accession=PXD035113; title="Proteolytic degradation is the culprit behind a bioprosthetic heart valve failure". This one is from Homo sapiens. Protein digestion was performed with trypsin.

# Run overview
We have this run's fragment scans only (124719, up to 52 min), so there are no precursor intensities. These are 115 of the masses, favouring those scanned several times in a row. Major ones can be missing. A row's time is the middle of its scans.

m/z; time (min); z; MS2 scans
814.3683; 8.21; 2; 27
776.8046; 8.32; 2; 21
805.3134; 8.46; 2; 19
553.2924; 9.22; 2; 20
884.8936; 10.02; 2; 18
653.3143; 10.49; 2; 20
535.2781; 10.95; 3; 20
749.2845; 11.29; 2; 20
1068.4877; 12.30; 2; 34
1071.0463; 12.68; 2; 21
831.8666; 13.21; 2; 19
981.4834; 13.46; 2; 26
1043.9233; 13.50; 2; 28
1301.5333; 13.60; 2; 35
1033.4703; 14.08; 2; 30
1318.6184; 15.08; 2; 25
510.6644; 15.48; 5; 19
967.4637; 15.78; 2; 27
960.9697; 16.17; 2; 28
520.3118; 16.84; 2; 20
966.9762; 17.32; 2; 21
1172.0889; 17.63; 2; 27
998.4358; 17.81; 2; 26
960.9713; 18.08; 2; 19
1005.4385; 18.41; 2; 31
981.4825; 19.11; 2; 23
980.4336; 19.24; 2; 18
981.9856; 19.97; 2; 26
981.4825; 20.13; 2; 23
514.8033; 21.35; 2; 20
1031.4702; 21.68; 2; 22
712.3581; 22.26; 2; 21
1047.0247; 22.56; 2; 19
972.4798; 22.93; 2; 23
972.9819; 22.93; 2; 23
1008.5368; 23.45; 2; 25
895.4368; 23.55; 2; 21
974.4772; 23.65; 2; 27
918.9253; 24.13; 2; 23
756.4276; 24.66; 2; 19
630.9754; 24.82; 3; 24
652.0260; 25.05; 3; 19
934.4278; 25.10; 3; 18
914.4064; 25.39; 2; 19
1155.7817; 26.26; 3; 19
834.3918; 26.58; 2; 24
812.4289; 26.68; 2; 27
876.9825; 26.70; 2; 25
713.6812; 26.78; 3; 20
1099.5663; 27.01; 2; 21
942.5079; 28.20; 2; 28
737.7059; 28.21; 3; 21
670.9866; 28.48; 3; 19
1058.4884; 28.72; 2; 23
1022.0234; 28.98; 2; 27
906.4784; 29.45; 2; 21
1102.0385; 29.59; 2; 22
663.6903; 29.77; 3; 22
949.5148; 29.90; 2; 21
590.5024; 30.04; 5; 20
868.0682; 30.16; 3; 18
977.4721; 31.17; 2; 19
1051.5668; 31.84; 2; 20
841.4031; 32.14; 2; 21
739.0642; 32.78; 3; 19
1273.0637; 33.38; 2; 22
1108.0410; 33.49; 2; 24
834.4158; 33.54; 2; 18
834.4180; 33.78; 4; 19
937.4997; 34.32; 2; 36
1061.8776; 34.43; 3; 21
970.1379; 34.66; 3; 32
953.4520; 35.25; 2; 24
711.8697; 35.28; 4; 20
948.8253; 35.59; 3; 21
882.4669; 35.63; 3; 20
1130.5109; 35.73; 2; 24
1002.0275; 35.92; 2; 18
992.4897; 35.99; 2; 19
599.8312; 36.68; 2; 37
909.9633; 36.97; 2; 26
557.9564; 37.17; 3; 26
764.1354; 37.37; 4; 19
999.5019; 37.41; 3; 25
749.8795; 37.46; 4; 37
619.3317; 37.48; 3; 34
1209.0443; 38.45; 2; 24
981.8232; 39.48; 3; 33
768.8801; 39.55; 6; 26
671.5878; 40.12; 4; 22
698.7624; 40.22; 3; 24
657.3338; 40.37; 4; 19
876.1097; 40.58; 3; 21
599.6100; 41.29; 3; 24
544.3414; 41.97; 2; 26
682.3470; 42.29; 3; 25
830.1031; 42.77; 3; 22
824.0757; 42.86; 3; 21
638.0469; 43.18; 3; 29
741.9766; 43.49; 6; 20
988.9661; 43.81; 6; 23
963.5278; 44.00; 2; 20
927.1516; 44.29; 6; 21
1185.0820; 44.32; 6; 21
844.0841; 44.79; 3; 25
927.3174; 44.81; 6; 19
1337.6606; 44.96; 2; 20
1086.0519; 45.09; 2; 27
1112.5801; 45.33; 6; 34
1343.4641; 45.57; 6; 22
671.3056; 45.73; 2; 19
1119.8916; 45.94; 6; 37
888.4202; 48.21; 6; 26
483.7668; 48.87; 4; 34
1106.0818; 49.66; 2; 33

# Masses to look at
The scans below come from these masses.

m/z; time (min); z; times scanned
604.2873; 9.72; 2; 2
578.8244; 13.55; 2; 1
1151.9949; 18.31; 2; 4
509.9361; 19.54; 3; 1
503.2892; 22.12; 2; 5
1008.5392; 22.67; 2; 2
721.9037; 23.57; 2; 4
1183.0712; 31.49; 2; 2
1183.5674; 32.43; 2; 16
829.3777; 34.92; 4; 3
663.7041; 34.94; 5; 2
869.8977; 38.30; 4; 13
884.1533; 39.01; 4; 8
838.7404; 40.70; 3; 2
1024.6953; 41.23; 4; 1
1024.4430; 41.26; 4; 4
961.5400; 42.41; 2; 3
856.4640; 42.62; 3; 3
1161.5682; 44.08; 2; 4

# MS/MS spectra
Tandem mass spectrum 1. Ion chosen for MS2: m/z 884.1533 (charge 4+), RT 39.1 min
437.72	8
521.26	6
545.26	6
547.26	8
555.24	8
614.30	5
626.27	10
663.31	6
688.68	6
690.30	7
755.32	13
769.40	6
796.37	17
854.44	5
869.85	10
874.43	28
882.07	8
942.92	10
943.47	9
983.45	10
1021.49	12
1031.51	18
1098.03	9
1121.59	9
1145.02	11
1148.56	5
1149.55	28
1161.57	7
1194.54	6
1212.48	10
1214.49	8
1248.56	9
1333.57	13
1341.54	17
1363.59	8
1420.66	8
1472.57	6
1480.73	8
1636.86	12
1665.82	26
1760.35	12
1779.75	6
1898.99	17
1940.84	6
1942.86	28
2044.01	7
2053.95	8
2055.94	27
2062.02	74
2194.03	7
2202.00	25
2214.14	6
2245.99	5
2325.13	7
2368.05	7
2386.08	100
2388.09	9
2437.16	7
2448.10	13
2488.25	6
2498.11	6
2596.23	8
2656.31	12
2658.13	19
Ion assignments:
| m/z | ion |
|---|---|
| 626.27 | b5 |
| 755.32 | b6 |
| 869.85 | b15-NH3^2 |
| 1031.51 | y19^2 |
| 1341.54 | b11 |
| 1472.57 | b12 |
| 1665.82 | y15 |
| 2044.01 | y19-H2O |
| 2062.02 | y19 |
Peptide call: SH[Carbamidomethyl]C[Carbamidomethyl]IAEVENDEMPADLPSLAADFVESKDVC[Carbamidomethyl]K (prob. 0.30) / [Carbamidomethyl]-SHC[Carbamidomethyl]IAEVENDEMPADLPSLAADFVESKDVC[Carbamidomethyl]K (prob. 0.05)
The fragments leave the site open.

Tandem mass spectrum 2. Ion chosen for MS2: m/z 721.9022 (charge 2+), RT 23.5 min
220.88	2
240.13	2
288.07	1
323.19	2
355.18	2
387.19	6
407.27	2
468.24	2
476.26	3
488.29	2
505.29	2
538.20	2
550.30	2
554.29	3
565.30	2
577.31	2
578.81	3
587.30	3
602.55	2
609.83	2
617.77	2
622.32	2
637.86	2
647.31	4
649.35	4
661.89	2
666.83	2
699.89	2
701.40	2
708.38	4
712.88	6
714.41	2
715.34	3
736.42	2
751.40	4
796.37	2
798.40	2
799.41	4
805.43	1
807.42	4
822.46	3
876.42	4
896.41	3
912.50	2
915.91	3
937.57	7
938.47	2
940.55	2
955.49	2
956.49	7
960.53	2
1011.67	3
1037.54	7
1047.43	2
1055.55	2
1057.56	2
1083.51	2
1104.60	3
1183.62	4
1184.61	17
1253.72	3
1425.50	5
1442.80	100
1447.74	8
Ion assignments:
| m/z | ion |
|---|---|
| 240.13 | b2-NH3 |
| 407.27 | y3 |
| 468.24 | b4-NH3 |
| 622.32 | b5 |
| 649.35 | y11-NH3^2 |
| 708.38 | y6 |
| 805.43 | b7-NH3 |
| 822.46 | b7 |
| 1183.62 | b10 |
| 1442.80 | precursor |
Peptide call: [Carbamidomethyl]-AKDLHLSDVFLK (prob. 0.15) / AK[Carbamidomethyl]DLHLSDVFLK (prob. 0.10) / AKDLH[Carbamidomethyl]LSDVFLK (prob. 0.05)
The fragments leave the site open.

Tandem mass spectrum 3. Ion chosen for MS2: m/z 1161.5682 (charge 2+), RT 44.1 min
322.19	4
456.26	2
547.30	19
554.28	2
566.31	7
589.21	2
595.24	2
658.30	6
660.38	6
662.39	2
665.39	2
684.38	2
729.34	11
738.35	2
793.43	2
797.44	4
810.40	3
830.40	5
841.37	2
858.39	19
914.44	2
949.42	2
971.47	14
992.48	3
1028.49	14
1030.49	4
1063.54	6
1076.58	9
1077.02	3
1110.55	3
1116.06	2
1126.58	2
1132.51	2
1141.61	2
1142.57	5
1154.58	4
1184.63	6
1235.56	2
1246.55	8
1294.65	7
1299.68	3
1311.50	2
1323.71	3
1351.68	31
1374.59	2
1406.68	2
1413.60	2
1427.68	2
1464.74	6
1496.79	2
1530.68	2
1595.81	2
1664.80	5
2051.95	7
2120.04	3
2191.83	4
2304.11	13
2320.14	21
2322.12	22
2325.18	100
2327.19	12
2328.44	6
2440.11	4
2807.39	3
Ion assignments:
| m/z | ion |
|---|---|
| 322.19 | y2 |
| 566.31 | y4 |
| 658.30 | b6 |
| 665.39 | y5 |
| 729.34 | b7 |
| 793.43 | y6 |
| 858.39 | b8 |
| 971.47 | b9 |
| 1028.49 | b10 |
| 1076.58 | y8 |
| 1246.55 | b12 |
| 1294.65 | y10 |
| 1351.68 | y11 |
| 1464.74 | y12 |
| 1664.80 | y14 |
| 2322.12 | precursor |
Peptide call: [Carbamidomethyl]-IVEGSDAEIGMSPWQVMLFR (prob. 0.70)

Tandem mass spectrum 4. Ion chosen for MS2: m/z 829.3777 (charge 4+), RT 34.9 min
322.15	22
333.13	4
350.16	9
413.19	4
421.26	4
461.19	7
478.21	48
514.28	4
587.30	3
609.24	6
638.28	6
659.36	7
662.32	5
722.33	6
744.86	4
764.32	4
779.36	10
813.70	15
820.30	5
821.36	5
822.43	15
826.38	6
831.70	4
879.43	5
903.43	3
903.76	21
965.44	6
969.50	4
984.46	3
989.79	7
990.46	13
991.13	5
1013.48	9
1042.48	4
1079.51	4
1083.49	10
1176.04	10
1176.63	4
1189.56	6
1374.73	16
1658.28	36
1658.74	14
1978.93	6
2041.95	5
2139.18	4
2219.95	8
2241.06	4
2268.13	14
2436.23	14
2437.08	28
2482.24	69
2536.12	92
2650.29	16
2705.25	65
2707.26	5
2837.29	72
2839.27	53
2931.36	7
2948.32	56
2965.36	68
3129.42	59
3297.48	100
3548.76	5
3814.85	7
Ion assignments:
| m/z | ion |
|---|---|
| 322.15 | a2 |
| 350.16 | b2 |
| 421.26 | y3 |
| 478.21 | b3 |
| 609.24 | b4 |
| 659.36 | y5 |
| 779.36 | b6 |
| 822.43 | y6 |
| 831.70 | b21^3 |
| 965.44 | b8 |
| 969.50 | y7 |
| 1189.56 | y9 |
| 2437.08 | y20 |
| 2536.12 | y21 |
| 2837.29 | y24 |
| 2948.32 | y25-NH3 |
| 2965.36 | y25 |
Peptide call: WYQMGIVSWGEGC[Carbamidomethyl]DRDGKYGFYTHVFR (prob. 0.90)

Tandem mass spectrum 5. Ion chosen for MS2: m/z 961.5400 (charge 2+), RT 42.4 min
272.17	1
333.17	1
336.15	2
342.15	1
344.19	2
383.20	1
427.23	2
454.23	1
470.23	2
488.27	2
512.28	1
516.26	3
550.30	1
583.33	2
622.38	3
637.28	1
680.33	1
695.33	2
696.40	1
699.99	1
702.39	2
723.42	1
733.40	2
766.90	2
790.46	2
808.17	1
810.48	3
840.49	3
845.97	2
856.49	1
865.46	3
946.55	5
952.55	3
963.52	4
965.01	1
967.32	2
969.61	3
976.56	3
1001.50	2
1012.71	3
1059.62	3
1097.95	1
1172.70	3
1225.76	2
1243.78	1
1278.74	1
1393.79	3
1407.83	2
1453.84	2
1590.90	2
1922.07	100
Ion assignments:
| m/z | ion |
|---|---|
| 333.17 | y3 |
| 344.19 | b3 |
| 470.23 | y4 |
| 488.27 | a5 |
| 516.26 | b5 |
| 583.33 | y5 |
| 622.38 | y11^2 |
| 696.40 | y6 |
| 840.49 | y15^2 |
| 946.55 | y8 |
| 952.55 | precursor-H2O^2 |
| 1059.62 | y9 |
| 1172.70 | y10 |
| 1225.76 | y11-H2O |
| 1243.78 | y11 |
| 1922.07 | precursor |
Peptide call: IETTAYALLHLLLHEGK (prob. 0.99)

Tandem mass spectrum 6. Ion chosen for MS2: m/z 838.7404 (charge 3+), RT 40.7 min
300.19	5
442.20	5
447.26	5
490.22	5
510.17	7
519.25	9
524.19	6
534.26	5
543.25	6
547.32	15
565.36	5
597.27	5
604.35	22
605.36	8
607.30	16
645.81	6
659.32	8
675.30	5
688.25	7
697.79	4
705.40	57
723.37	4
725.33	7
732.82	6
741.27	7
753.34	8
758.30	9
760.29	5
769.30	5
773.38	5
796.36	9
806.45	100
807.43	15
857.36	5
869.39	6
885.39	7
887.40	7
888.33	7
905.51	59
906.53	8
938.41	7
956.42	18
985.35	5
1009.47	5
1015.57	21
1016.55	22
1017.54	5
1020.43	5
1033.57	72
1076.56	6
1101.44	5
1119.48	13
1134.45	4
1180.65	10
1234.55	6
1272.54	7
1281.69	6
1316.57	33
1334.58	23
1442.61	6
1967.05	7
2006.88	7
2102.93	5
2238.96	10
Ion assignments:
| m/z | ion |
|---|---|
| 300.19 | b3 |
| 447.26 | b4 |
| 510.17 | int C[Carbamidomethyl]DYA |
| 547.32 | y5 |
| 604.35 | y6 |
| 705.40 | y7 |
| 806.45 | y8 |
| 885.39 | b7 |
| 905.51 | y9 |
| 938.41 | b8-H2O |
| 956.42 | b8 |
| 1015.57 | y10-H2O |
| 1016.55 | y10-NH3 |
| 1033.57 | y10 |
| 1119.48 | b9 |
| 1180.65 | y11 |
| 1281.69 | y12 |
| 1316.57 | b11-H2O |
| 1334.58 | b11 |
| 2006.88 | b18-H2O |
Peptide call: VVTFC[Carbamidomethyl]DYAYNTFQVTTGGMVLK (prob. 0.99)

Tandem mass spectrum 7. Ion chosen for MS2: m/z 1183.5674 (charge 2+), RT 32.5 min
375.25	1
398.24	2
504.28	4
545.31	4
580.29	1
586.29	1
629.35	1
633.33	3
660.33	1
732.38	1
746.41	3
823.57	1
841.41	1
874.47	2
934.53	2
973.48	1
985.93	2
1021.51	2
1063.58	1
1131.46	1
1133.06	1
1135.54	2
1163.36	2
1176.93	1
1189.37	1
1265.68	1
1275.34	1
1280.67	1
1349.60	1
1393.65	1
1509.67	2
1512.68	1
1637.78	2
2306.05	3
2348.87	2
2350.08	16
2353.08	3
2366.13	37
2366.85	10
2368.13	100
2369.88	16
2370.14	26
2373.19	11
Ion assignments:
| m/z | ion |
|---|---|
| 398.24 | b5 |
| 504.28 | y4 |
| 545.31 | b6 |
| 633.33 | y5 |
| 660.33 | b7 |
| 746.41 | y6 |
| 841.41 | b9-H2O |
| 874.47 | y7 |
| 973.48 | b10 |
| 1021.51 | y8 |
| 1393.65 | y12 |
| 2366.13 | precursor |
Peptide call: AALAAFN[Deamidated]AQNNGSNFQLEEISR (prob. 0.85)

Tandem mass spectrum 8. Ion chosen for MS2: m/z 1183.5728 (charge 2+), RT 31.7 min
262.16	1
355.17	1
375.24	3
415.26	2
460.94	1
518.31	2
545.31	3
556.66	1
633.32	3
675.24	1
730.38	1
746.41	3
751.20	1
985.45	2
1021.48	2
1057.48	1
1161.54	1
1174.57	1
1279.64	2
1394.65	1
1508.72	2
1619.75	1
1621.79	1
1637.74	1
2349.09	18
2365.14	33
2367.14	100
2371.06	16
Same precursor as scan 7. A modification may sit on another residue here, which would move the fragments between the two sites. The peaks in common include that scan's b6, y5 and y6.
Ion assignments:
| m/z | ion |
|---|---|
| 375.24 | y3 |
| 545.31 | b6 |
| 633.32 | y5 |
| 730.38 | b8 |
| 746.41 | y6 |
| 1174.57 | precursor-H2O^2 |
| 1279.64 | y11 |
| 1394.65 | y12 |
| 1508.72 | y13 |
| 1619.75 | y14-NH3 |
Peptide call: AALAAFNAQNN[Deamidated]GSNFQLEEISR (prob. 0.85)

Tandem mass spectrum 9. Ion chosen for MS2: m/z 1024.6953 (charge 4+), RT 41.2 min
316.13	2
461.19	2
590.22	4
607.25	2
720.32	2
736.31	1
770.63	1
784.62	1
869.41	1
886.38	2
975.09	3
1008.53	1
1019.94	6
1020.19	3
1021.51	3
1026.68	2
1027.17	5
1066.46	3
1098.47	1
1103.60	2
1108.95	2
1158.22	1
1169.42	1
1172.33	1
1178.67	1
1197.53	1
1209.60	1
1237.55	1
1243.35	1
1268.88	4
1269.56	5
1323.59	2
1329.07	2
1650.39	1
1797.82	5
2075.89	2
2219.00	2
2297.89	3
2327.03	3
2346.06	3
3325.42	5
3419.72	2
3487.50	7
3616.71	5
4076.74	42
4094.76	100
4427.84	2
Ion assignments:
| m/z | ion |
|---|---|
| 590.22 | b4-NH3 |
| 607.25 | b4 |
| 886.38 | y23^3 |
| 1019.94 | precursor-H2O^4 |
| 1020.19 | precursor-H2O^4 iso1 |
| 1066.46 | y27^3 |
| 1329.07 | y23^2 |
| 1797.82 | y16 |
| 2297.89 | b17 |
| 3325.42 | y28 |
Peptide call: QYWEYQFQHQPSQEEC[Carbamidomethyl]EGSSLSAVFEHFAMMQR at M+1 (prob. 0.60)

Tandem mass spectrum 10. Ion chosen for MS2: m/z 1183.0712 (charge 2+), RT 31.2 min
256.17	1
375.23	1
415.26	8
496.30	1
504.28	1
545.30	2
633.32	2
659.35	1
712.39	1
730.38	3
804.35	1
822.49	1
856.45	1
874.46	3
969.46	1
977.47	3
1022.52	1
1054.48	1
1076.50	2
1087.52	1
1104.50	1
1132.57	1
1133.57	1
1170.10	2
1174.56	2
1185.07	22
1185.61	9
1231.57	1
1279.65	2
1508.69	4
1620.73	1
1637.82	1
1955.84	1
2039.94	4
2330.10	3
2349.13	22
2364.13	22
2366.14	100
Relative to scan 7, this peptide measures about 0.99 Da lighter. Recurring here: that scan's b6, y4, y5 and y7. Shifted by that mass: that scan's b7 to 659.35.
Ion assignments:
| m/z | ion |
|---|---|
| 256.17 | b3 |
| 375.23 | y3 |
| 504.28 | y4 |
| 545.30 | b6 |
| 633.32 | y5 |
| 659.35 | b7 |
| 730.38 | b8 |
| 856.45 | y7-H2O |
| 874.46 | y7 |
| 1174.56 | precursor-NH3^2 |
| 1279.65 | y11 |
Peptide call: AALAAFNAQNNGSNFQLEEISR (prob. 0.90)

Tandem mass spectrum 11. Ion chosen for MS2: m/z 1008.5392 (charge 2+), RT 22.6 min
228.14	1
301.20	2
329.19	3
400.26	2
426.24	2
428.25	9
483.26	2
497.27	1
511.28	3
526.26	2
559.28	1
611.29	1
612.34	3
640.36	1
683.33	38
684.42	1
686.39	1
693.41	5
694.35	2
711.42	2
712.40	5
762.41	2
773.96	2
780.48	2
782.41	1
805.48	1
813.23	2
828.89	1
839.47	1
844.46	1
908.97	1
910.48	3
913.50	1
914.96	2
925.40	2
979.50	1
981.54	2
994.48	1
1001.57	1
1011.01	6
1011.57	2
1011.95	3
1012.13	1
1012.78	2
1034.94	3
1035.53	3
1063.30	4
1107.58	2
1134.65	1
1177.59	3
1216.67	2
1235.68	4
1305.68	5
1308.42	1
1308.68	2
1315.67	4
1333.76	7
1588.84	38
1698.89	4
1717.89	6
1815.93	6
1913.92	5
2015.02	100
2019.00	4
Ion assignments:
| m/z | ion |
|---|---|
| 329.19 | y3 |
| 428.25 | b4 |
| 483.26 | int PSVGAA |
| 612.34 | b6 |
| 683.33 | y6 |
| 782.41 | y7 |
| 839.47 | b9 |
| 910.48 | b10 |
| 981.54 | b11 |
| 1035.53 | y10 |
| 1177.59 | y12 |
| 1216.67 | b14-H2O |
| 1305.68 | y14 |
| 1333.76 | b15 |
| 1588.84 | y17 |
| 1698.89 | y18-H2O |
| 1815.93 | y19 |
Peptide call: TVVQPSVGAAAGPVVPPC[Carbamidomethyl]PGR (prob. 0.99)

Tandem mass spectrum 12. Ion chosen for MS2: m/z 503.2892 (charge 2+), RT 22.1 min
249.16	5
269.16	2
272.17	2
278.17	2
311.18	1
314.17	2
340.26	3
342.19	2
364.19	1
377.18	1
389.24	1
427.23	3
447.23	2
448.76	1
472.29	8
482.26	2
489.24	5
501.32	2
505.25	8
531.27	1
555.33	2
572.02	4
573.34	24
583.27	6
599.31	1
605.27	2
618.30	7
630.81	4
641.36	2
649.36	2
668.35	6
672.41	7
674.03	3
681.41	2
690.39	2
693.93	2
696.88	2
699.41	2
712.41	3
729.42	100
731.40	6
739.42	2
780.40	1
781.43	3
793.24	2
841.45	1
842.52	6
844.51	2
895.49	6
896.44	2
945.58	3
Ion assignments:
| m/z | ion |
|---|---|
| 249.16 | a2 |
| 272.17 | y2 |
| 472.29 | y4 |
| 555.33 | y5-H2O |
| 573.34 | y5 |
| 672.41 | y6 |
| 712.41 | y7-NH3 |
| 729.42 | y7 |
| 842.52 | y8 |
Peptide call: YLGVTLSPR (prob. 0.99)

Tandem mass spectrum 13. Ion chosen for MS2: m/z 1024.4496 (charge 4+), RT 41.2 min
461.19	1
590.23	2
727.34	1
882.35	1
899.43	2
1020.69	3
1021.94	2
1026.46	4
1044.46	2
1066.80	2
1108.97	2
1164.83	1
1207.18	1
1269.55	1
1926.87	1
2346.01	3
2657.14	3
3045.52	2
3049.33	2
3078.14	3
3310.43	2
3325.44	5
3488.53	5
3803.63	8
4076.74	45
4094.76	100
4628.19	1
Ion assignments:
| m/z | ion |
|---|---|
| 461.19 | b3-NH3 |
| 590.23 | b4-NH3 |
| 727.34 | y12^2 |
| 899.43 | y16^2 |
| 1926.87 | y17 |
| 2657.14 | y23 |
| 3325.44 | y28 |
| 3488.53 | y29 |
| 3803.63 | y31 |
| 4094.76 | precursor |
Peptide call: QYWEYQFQHQPSQEEC[Carbamidomethyl]EGSSLSAVFEHFAMMQR (prob. 0.60)

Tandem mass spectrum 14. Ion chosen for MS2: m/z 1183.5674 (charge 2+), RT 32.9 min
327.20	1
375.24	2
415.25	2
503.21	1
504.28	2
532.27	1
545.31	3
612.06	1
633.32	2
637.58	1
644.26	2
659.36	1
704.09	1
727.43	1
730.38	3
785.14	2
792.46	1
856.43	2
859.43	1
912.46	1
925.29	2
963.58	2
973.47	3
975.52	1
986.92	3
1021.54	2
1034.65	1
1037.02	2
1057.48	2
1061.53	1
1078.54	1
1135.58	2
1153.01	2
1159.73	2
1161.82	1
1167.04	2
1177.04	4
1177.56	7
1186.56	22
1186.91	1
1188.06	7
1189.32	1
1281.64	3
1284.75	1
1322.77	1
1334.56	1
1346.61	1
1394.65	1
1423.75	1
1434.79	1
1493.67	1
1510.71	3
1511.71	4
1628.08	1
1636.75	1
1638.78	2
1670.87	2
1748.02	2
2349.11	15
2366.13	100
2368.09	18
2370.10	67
Same precursor as scan 7 and at about the same time. A modification may sit on another residue here, which would move the fragments between the two sites. Shared peaks include that scan's b6, y4 and y5.
Ion assignments:
| m/z | ion |
|---|---|
| 327.20 | b4 |
| 375.24 | y3 |
| 504.28 | y4 |
| 545.31 | b6 |
| 633.32 | y5 |
| 659.36 | b7 |
| 730.38 | b8 |
| 1021.54 | y8 |
| 1135.58 | y9 |
| 1394.65 | y12 |
| 1636.75 | y14 |
| 2366.13 | precursor |
Peptide call: AALAAFNAQNN[Deamidated]GSNFQLEEISR (prob. 0.50) / AALAAFNAQ[Deamidated]NNGSNFQLEEISR (prob. 0.25) / AALAAFNAQN[Deamidated]NGSNFQLEEISR (prob. 0.10)
The fragments leave the site open.

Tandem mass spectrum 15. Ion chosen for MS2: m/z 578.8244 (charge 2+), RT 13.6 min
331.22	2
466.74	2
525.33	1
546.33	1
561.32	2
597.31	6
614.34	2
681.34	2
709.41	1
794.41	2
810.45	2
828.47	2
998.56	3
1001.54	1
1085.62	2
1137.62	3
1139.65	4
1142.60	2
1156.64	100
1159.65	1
Ion assignments:
| m/z | ion |
|---|---|
| 331.22 | y2 |
| 597.31 | y5-NH3 |
| 614.34 | y5 |
| 709.41 | y6-H2O |
| 810.45 | y7-H2O |
| 828.47 | y7 |
| 998.56 | y9 |
| 1156.64 | precursor |
Peptide call: SAGITLPADRR (prob. 0.90)

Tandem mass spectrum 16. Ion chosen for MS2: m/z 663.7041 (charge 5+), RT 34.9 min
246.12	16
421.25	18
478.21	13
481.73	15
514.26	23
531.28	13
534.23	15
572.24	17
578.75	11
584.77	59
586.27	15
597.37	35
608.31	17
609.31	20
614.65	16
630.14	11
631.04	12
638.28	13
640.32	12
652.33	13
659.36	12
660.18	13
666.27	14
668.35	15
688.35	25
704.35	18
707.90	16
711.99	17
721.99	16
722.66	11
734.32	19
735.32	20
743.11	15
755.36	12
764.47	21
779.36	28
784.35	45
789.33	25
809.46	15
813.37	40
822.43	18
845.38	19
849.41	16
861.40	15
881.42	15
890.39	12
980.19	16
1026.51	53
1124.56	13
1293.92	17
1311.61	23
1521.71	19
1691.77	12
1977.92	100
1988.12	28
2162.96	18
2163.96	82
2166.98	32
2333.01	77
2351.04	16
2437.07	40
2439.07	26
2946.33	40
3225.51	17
The same neutral mass as scan 4, at another charge and at about the same time. Recurring here: that scan's b3, b6, y5, y6 and y20.
Ion assignments:
| m/z | ion |
|---|---|
| 421.25 | y3 |
| 478.21 | b3 |
| 659.36 | y5 |
| 666.27 | b5 |
| 721.99 | y18^3 |
| 779.36 | b6 |
| 822.43 | y6 |
| 861.40 | b7-NH3 |
| 1026.51 | y8 |
| 1977.92 | y16 |
| 2163.96 | y18 |
| 2333.01 | y19-NH3 |
| 2437.07 | y20 |
Peptide call: WYQMGIVSWGEGC[Carbamidomethyl]DRDGKYGFYTHVFR (prob. 0.90)

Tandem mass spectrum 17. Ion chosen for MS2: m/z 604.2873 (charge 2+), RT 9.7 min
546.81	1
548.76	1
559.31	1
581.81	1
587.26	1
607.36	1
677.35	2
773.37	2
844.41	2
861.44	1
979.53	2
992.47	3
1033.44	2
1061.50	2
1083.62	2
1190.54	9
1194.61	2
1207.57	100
Ion assignments:
| m/z | ion |
|---|---|
| 773.37 | y6-NH3 |
| 844.41 | y7-NH3 |
| 861.44 | y7 |
| 992.47 | y8 |
| 1033.44 | b9 |
| 1207.57 | precursor |
Peptide call: NTMAAC[Carbamidomethyl]DLRR (prob. 0.90)

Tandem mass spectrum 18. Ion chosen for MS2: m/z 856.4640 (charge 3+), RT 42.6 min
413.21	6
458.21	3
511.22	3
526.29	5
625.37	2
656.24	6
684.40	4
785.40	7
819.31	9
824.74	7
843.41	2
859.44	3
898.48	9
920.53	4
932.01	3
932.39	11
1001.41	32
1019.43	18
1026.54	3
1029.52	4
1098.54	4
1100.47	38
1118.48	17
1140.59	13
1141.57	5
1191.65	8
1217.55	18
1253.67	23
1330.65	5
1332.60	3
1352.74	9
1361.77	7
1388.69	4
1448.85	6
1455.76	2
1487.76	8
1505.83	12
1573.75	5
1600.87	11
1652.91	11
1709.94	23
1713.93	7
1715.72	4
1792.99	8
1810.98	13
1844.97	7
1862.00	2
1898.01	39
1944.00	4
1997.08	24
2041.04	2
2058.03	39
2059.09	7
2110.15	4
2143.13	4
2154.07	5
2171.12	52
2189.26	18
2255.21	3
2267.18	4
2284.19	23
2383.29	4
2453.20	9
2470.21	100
Ion assignments:
| m/z | ion |
|---|---|
| 684.40 | y6 |
| 920.53 | y8 |
| 1361.77 | y13 |
| 1448.85 | y14 |
| 1505.83 | y15 |
| 1652.91 | y16 |
| 1709.94 | y17 |
| 1792.99 | y18-H2O |
| 1810.98 | y18 |
| 1898.01 | y19 |
| 1997.08 | y20 |
| 2110.15 | y21 |
| 2267.18 | b23-NH3 |
| 2284.19 | b23 |
Peptide call: NDDLIVSTGFGSGLATVHVTTVVHK (prob. 0.90)

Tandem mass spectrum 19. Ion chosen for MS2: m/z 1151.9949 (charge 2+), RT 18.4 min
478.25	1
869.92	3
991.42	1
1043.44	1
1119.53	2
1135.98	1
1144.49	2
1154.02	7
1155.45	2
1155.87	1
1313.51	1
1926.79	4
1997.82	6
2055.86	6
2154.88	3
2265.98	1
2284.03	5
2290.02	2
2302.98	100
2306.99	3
Ion assignments:
| m/z | ion |
|---|---|
| 478.25 | y5 |
| 1119.53 | b10 |
| 1313.51 | y11 |
| 1926.79 | b16 |
| 1997.82 | b17 |
| 2154.88 | b19-NH3 |
| 2302.98 | precursor |
Peptide call: FTPTETNKAEQC[Carbamidomethyl]C[Carbamidomethyl]EETASSI (prob. 0.90)

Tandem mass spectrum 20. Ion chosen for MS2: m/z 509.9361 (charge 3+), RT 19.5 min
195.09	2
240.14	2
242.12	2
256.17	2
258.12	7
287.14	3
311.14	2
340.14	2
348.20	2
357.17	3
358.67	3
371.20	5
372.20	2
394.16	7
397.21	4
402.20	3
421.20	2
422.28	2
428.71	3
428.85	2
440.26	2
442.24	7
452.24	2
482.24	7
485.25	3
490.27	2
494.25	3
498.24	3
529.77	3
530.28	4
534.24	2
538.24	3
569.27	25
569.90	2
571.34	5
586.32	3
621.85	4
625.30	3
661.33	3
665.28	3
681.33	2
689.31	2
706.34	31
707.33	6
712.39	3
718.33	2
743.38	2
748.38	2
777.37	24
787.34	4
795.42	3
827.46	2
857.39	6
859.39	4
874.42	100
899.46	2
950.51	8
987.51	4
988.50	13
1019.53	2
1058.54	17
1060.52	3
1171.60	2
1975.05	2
Ion assignments:
| m/z | ion |
|---|---|
| 357.17 | b4 |
| 442.24 | b8^2 |
| 452.24 | b5-H2O |
| 529.77 | y9^2 |
| 586.32 | y10^2 |
| 1019.53 | b10-H2O |
| 1058.54 | y9 |
| 1171.60 | y10 |
Peptide call: DLGALRQEPGSQTR (prob. 0.60)

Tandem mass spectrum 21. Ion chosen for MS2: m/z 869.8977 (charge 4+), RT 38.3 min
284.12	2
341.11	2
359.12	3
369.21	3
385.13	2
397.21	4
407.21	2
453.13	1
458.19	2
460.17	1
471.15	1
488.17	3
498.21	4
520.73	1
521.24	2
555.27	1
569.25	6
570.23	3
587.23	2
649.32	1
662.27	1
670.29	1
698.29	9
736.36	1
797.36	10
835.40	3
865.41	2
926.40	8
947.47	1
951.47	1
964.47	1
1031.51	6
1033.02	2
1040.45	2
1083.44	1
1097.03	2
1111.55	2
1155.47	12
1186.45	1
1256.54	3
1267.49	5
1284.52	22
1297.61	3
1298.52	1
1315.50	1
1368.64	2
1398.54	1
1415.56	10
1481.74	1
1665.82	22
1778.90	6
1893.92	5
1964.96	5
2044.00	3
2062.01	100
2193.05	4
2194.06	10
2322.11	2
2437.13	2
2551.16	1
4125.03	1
Ion assignments:
| m/z | ion |
|---|---|
| 284.12 | int PAD |
| 341.11 | int END-H2O |
| 359.12 | int END |
| 369.21 | int PSLA |
| 385.13 | b3 |
| 458.19 | int VEND |
| 488.17 | int ENDE |
| 498.21 | b4 |
| 520.73 | b9^2 |
| 521.24 | y4 |
| 569.25 | b5 |
| 670.29 | a6 |
| 698.29 | b6 |
| 736.36 | y6 |
| 797.36 | b7 |
| 865.41 | y7 |
| 926.40 | b8 |
| 947.47 | y17^2 |
| 964.47 | y8 |
| 1031.51 | y19^2 |
| 1040.45 | b9 |
| 1097.03 | y20^2 |
| 1111.55 | y9 |
| 1155.47 | b10 |
| 1267.49 | b11-NH3 |
| 1284.52 | b11 |
| 1297.61 | y11 |
| 1368.64 | y12 |
| 1398.54 | b12-NH3 |
| 1415.56 | b12 |
| 1481.74 | y13 |
| 1665.82 | y15 |
| 1778.90 | y16 |
| 1893.92 | y17 |
| 1964.96 | y18 |
| 2044.00 | y19-H2O |
| 2062.01 | y19 |
| 2193.05 | y20 |
| 2322.11 | y21 |
| 2437.13 | y22 |
| 2551.16 | y23 |
Peptide call: SHC[Carbamidomethyl]IAEVENDEMPADLPSLAADFVESKDVC[Carbamidomethyl]K (prob. 0.99)

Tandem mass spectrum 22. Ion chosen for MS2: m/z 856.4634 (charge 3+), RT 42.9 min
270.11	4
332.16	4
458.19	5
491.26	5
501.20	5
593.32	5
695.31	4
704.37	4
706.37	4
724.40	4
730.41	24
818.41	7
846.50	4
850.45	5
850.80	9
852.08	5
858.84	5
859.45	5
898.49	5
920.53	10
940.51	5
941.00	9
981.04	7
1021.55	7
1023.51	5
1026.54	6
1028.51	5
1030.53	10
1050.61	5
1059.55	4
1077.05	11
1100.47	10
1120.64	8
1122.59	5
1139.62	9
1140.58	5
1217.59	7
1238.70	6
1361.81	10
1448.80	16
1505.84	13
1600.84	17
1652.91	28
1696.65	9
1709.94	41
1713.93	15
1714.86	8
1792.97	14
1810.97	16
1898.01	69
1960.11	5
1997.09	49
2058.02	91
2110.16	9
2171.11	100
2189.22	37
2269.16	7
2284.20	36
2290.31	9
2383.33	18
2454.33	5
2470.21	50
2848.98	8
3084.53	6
Same precursor as scan 18 and at about the same time. The peaks in common include scan 18's y8, y15, y16, y17, y18, y19, y20 and y21.
Ion assignments:
| m/z | ion |
|---|---|
| 458.19 | b4 |
| 850.45 | precursor-H2O^3 |
| 920.53 | y8 |
| 940.51 | y19-H2O^2 |
| 941.00 | y19-NH3^2 |
| 1120.64 | y10 |
| 1361.81 | y13 |
| 1448.80 | y14 |
| 1505.84 | y15 |
| 1652.91 | y16 |
| 1709.94 | y17 |
| 1792.97 | y18-H2O |
| 1810.97 | y18 |
| 1898.01 | y19 |
| 1997.09 | y20 |
| 2110.16 | y21 |
| 2284.20 | b23 |
Peptide call: NDDLIVSTGFGSGLATVHVTTVVHK (prob. 0.90)

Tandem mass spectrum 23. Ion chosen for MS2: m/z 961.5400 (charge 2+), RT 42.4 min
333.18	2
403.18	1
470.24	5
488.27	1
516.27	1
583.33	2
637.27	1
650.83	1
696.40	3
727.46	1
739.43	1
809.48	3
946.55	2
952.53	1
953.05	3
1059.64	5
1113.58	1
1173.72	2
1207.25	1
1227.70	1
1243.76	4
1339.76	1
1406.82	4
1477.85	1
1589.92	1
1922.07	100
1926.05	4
Same precursor as scan 5 and at about the same time. The peaks in common include scan 5's b5, y3, y4, y5, y6, y8, y9 and y11.
Ion assignments:
| m/z | ion |
|---|---|
| 333.18 | y3 |
| 403.18 | int ETTA |
| 470.24 | y4 |
| 488.27 | a5 |
| 516.27 | b5 |
| 583.33 | y5 |
| 696.40 | y6 |
| 739.43 | y13^2 |
| 809.48 | y7 |
| 946.55 | y8 |
| 952.53 | precursor-H2O^2 |
| 953.05 | precursor-NH3^2 |
| 1059.64 | y9 |
| 1113.58 | b10 |
| 1243.76 | y11 |
| 1339.76 | b12 |
| 1406.82 | y12 |
| 1477.85 | y13 |
| 1589.92 | b14 |
| 1922.07 | precursor |
Peptide call: IETTAYALLHLLLHEGK (prob. 0.99)

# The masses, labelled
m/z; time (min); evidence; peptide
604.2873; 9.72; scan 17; NTMAAC[Carbamidomethyl]DLRR
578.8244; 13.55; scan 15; SAGITLPADRR
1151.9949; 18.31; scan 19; FTPTETNKAEQC[Carbamidomethyl]C[Carbamidomethyl]EETASSI
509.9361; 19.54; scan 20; DLGALRQEPGSQTR (uncertain)
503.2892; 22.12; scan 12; YLGVTLSPR
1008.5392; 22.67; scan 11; TVVQPSVGAAAGPVVPPC[Carbamidomethyl]PGR
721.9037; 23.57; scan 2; [Carbamidomethyl]-AKDLHLSDVFLK (only a guess)
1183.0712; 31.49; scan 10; AALAAFNAQNNGSNFQLEEISR
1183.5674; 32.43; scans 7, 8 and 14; AALAAFNAQNN[Deamidated]GSNFQLEEISR
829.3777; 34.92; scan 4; WYQMGIVSWGEGC[Carbamidomethyl]DRDGKYGFYTHVFR
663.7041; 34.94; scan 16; WYQMGIVSWGEGC[Carbamidomethyl]DRDGKYGFYTHVFR
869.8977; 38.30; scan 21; SHC[Carbamidomethyl]IAEVENDEMPADLPSLAADFVESKDVC[Carbamidomethyl]K
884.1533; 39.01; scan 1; SH[Carbamidomethyl]C[Carbamidomethyl]IAEVENDEMPADLPSLAADFVESKDVC[Carbamidomethyl]K (only a guess)
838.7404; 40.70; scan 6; VVTFC[Carbamidomethyl]DYAYNTFQVTTGGMVLK
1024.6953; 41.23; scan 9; QYWEYQFQHQPSQEEC[Carbamidomethyl]EGSSLSAVFEHFAMMQR at M+1 (uncertain)
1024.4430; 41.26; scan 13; QYWEYQFQHQPSQEEC[Carbamidomethyl]EGSSLSAVFEHFAMMQR (uncertain)
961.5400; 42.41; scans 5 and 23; IETTAYALLHLLLHEGK
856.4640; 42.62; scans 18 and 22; NDDLIVSTGFGSGLATVHVTTVVHK
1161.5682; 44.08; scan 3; [Carbamidomethyl]-IVEGSDAEIGMSPWQVMLFR (uncertain)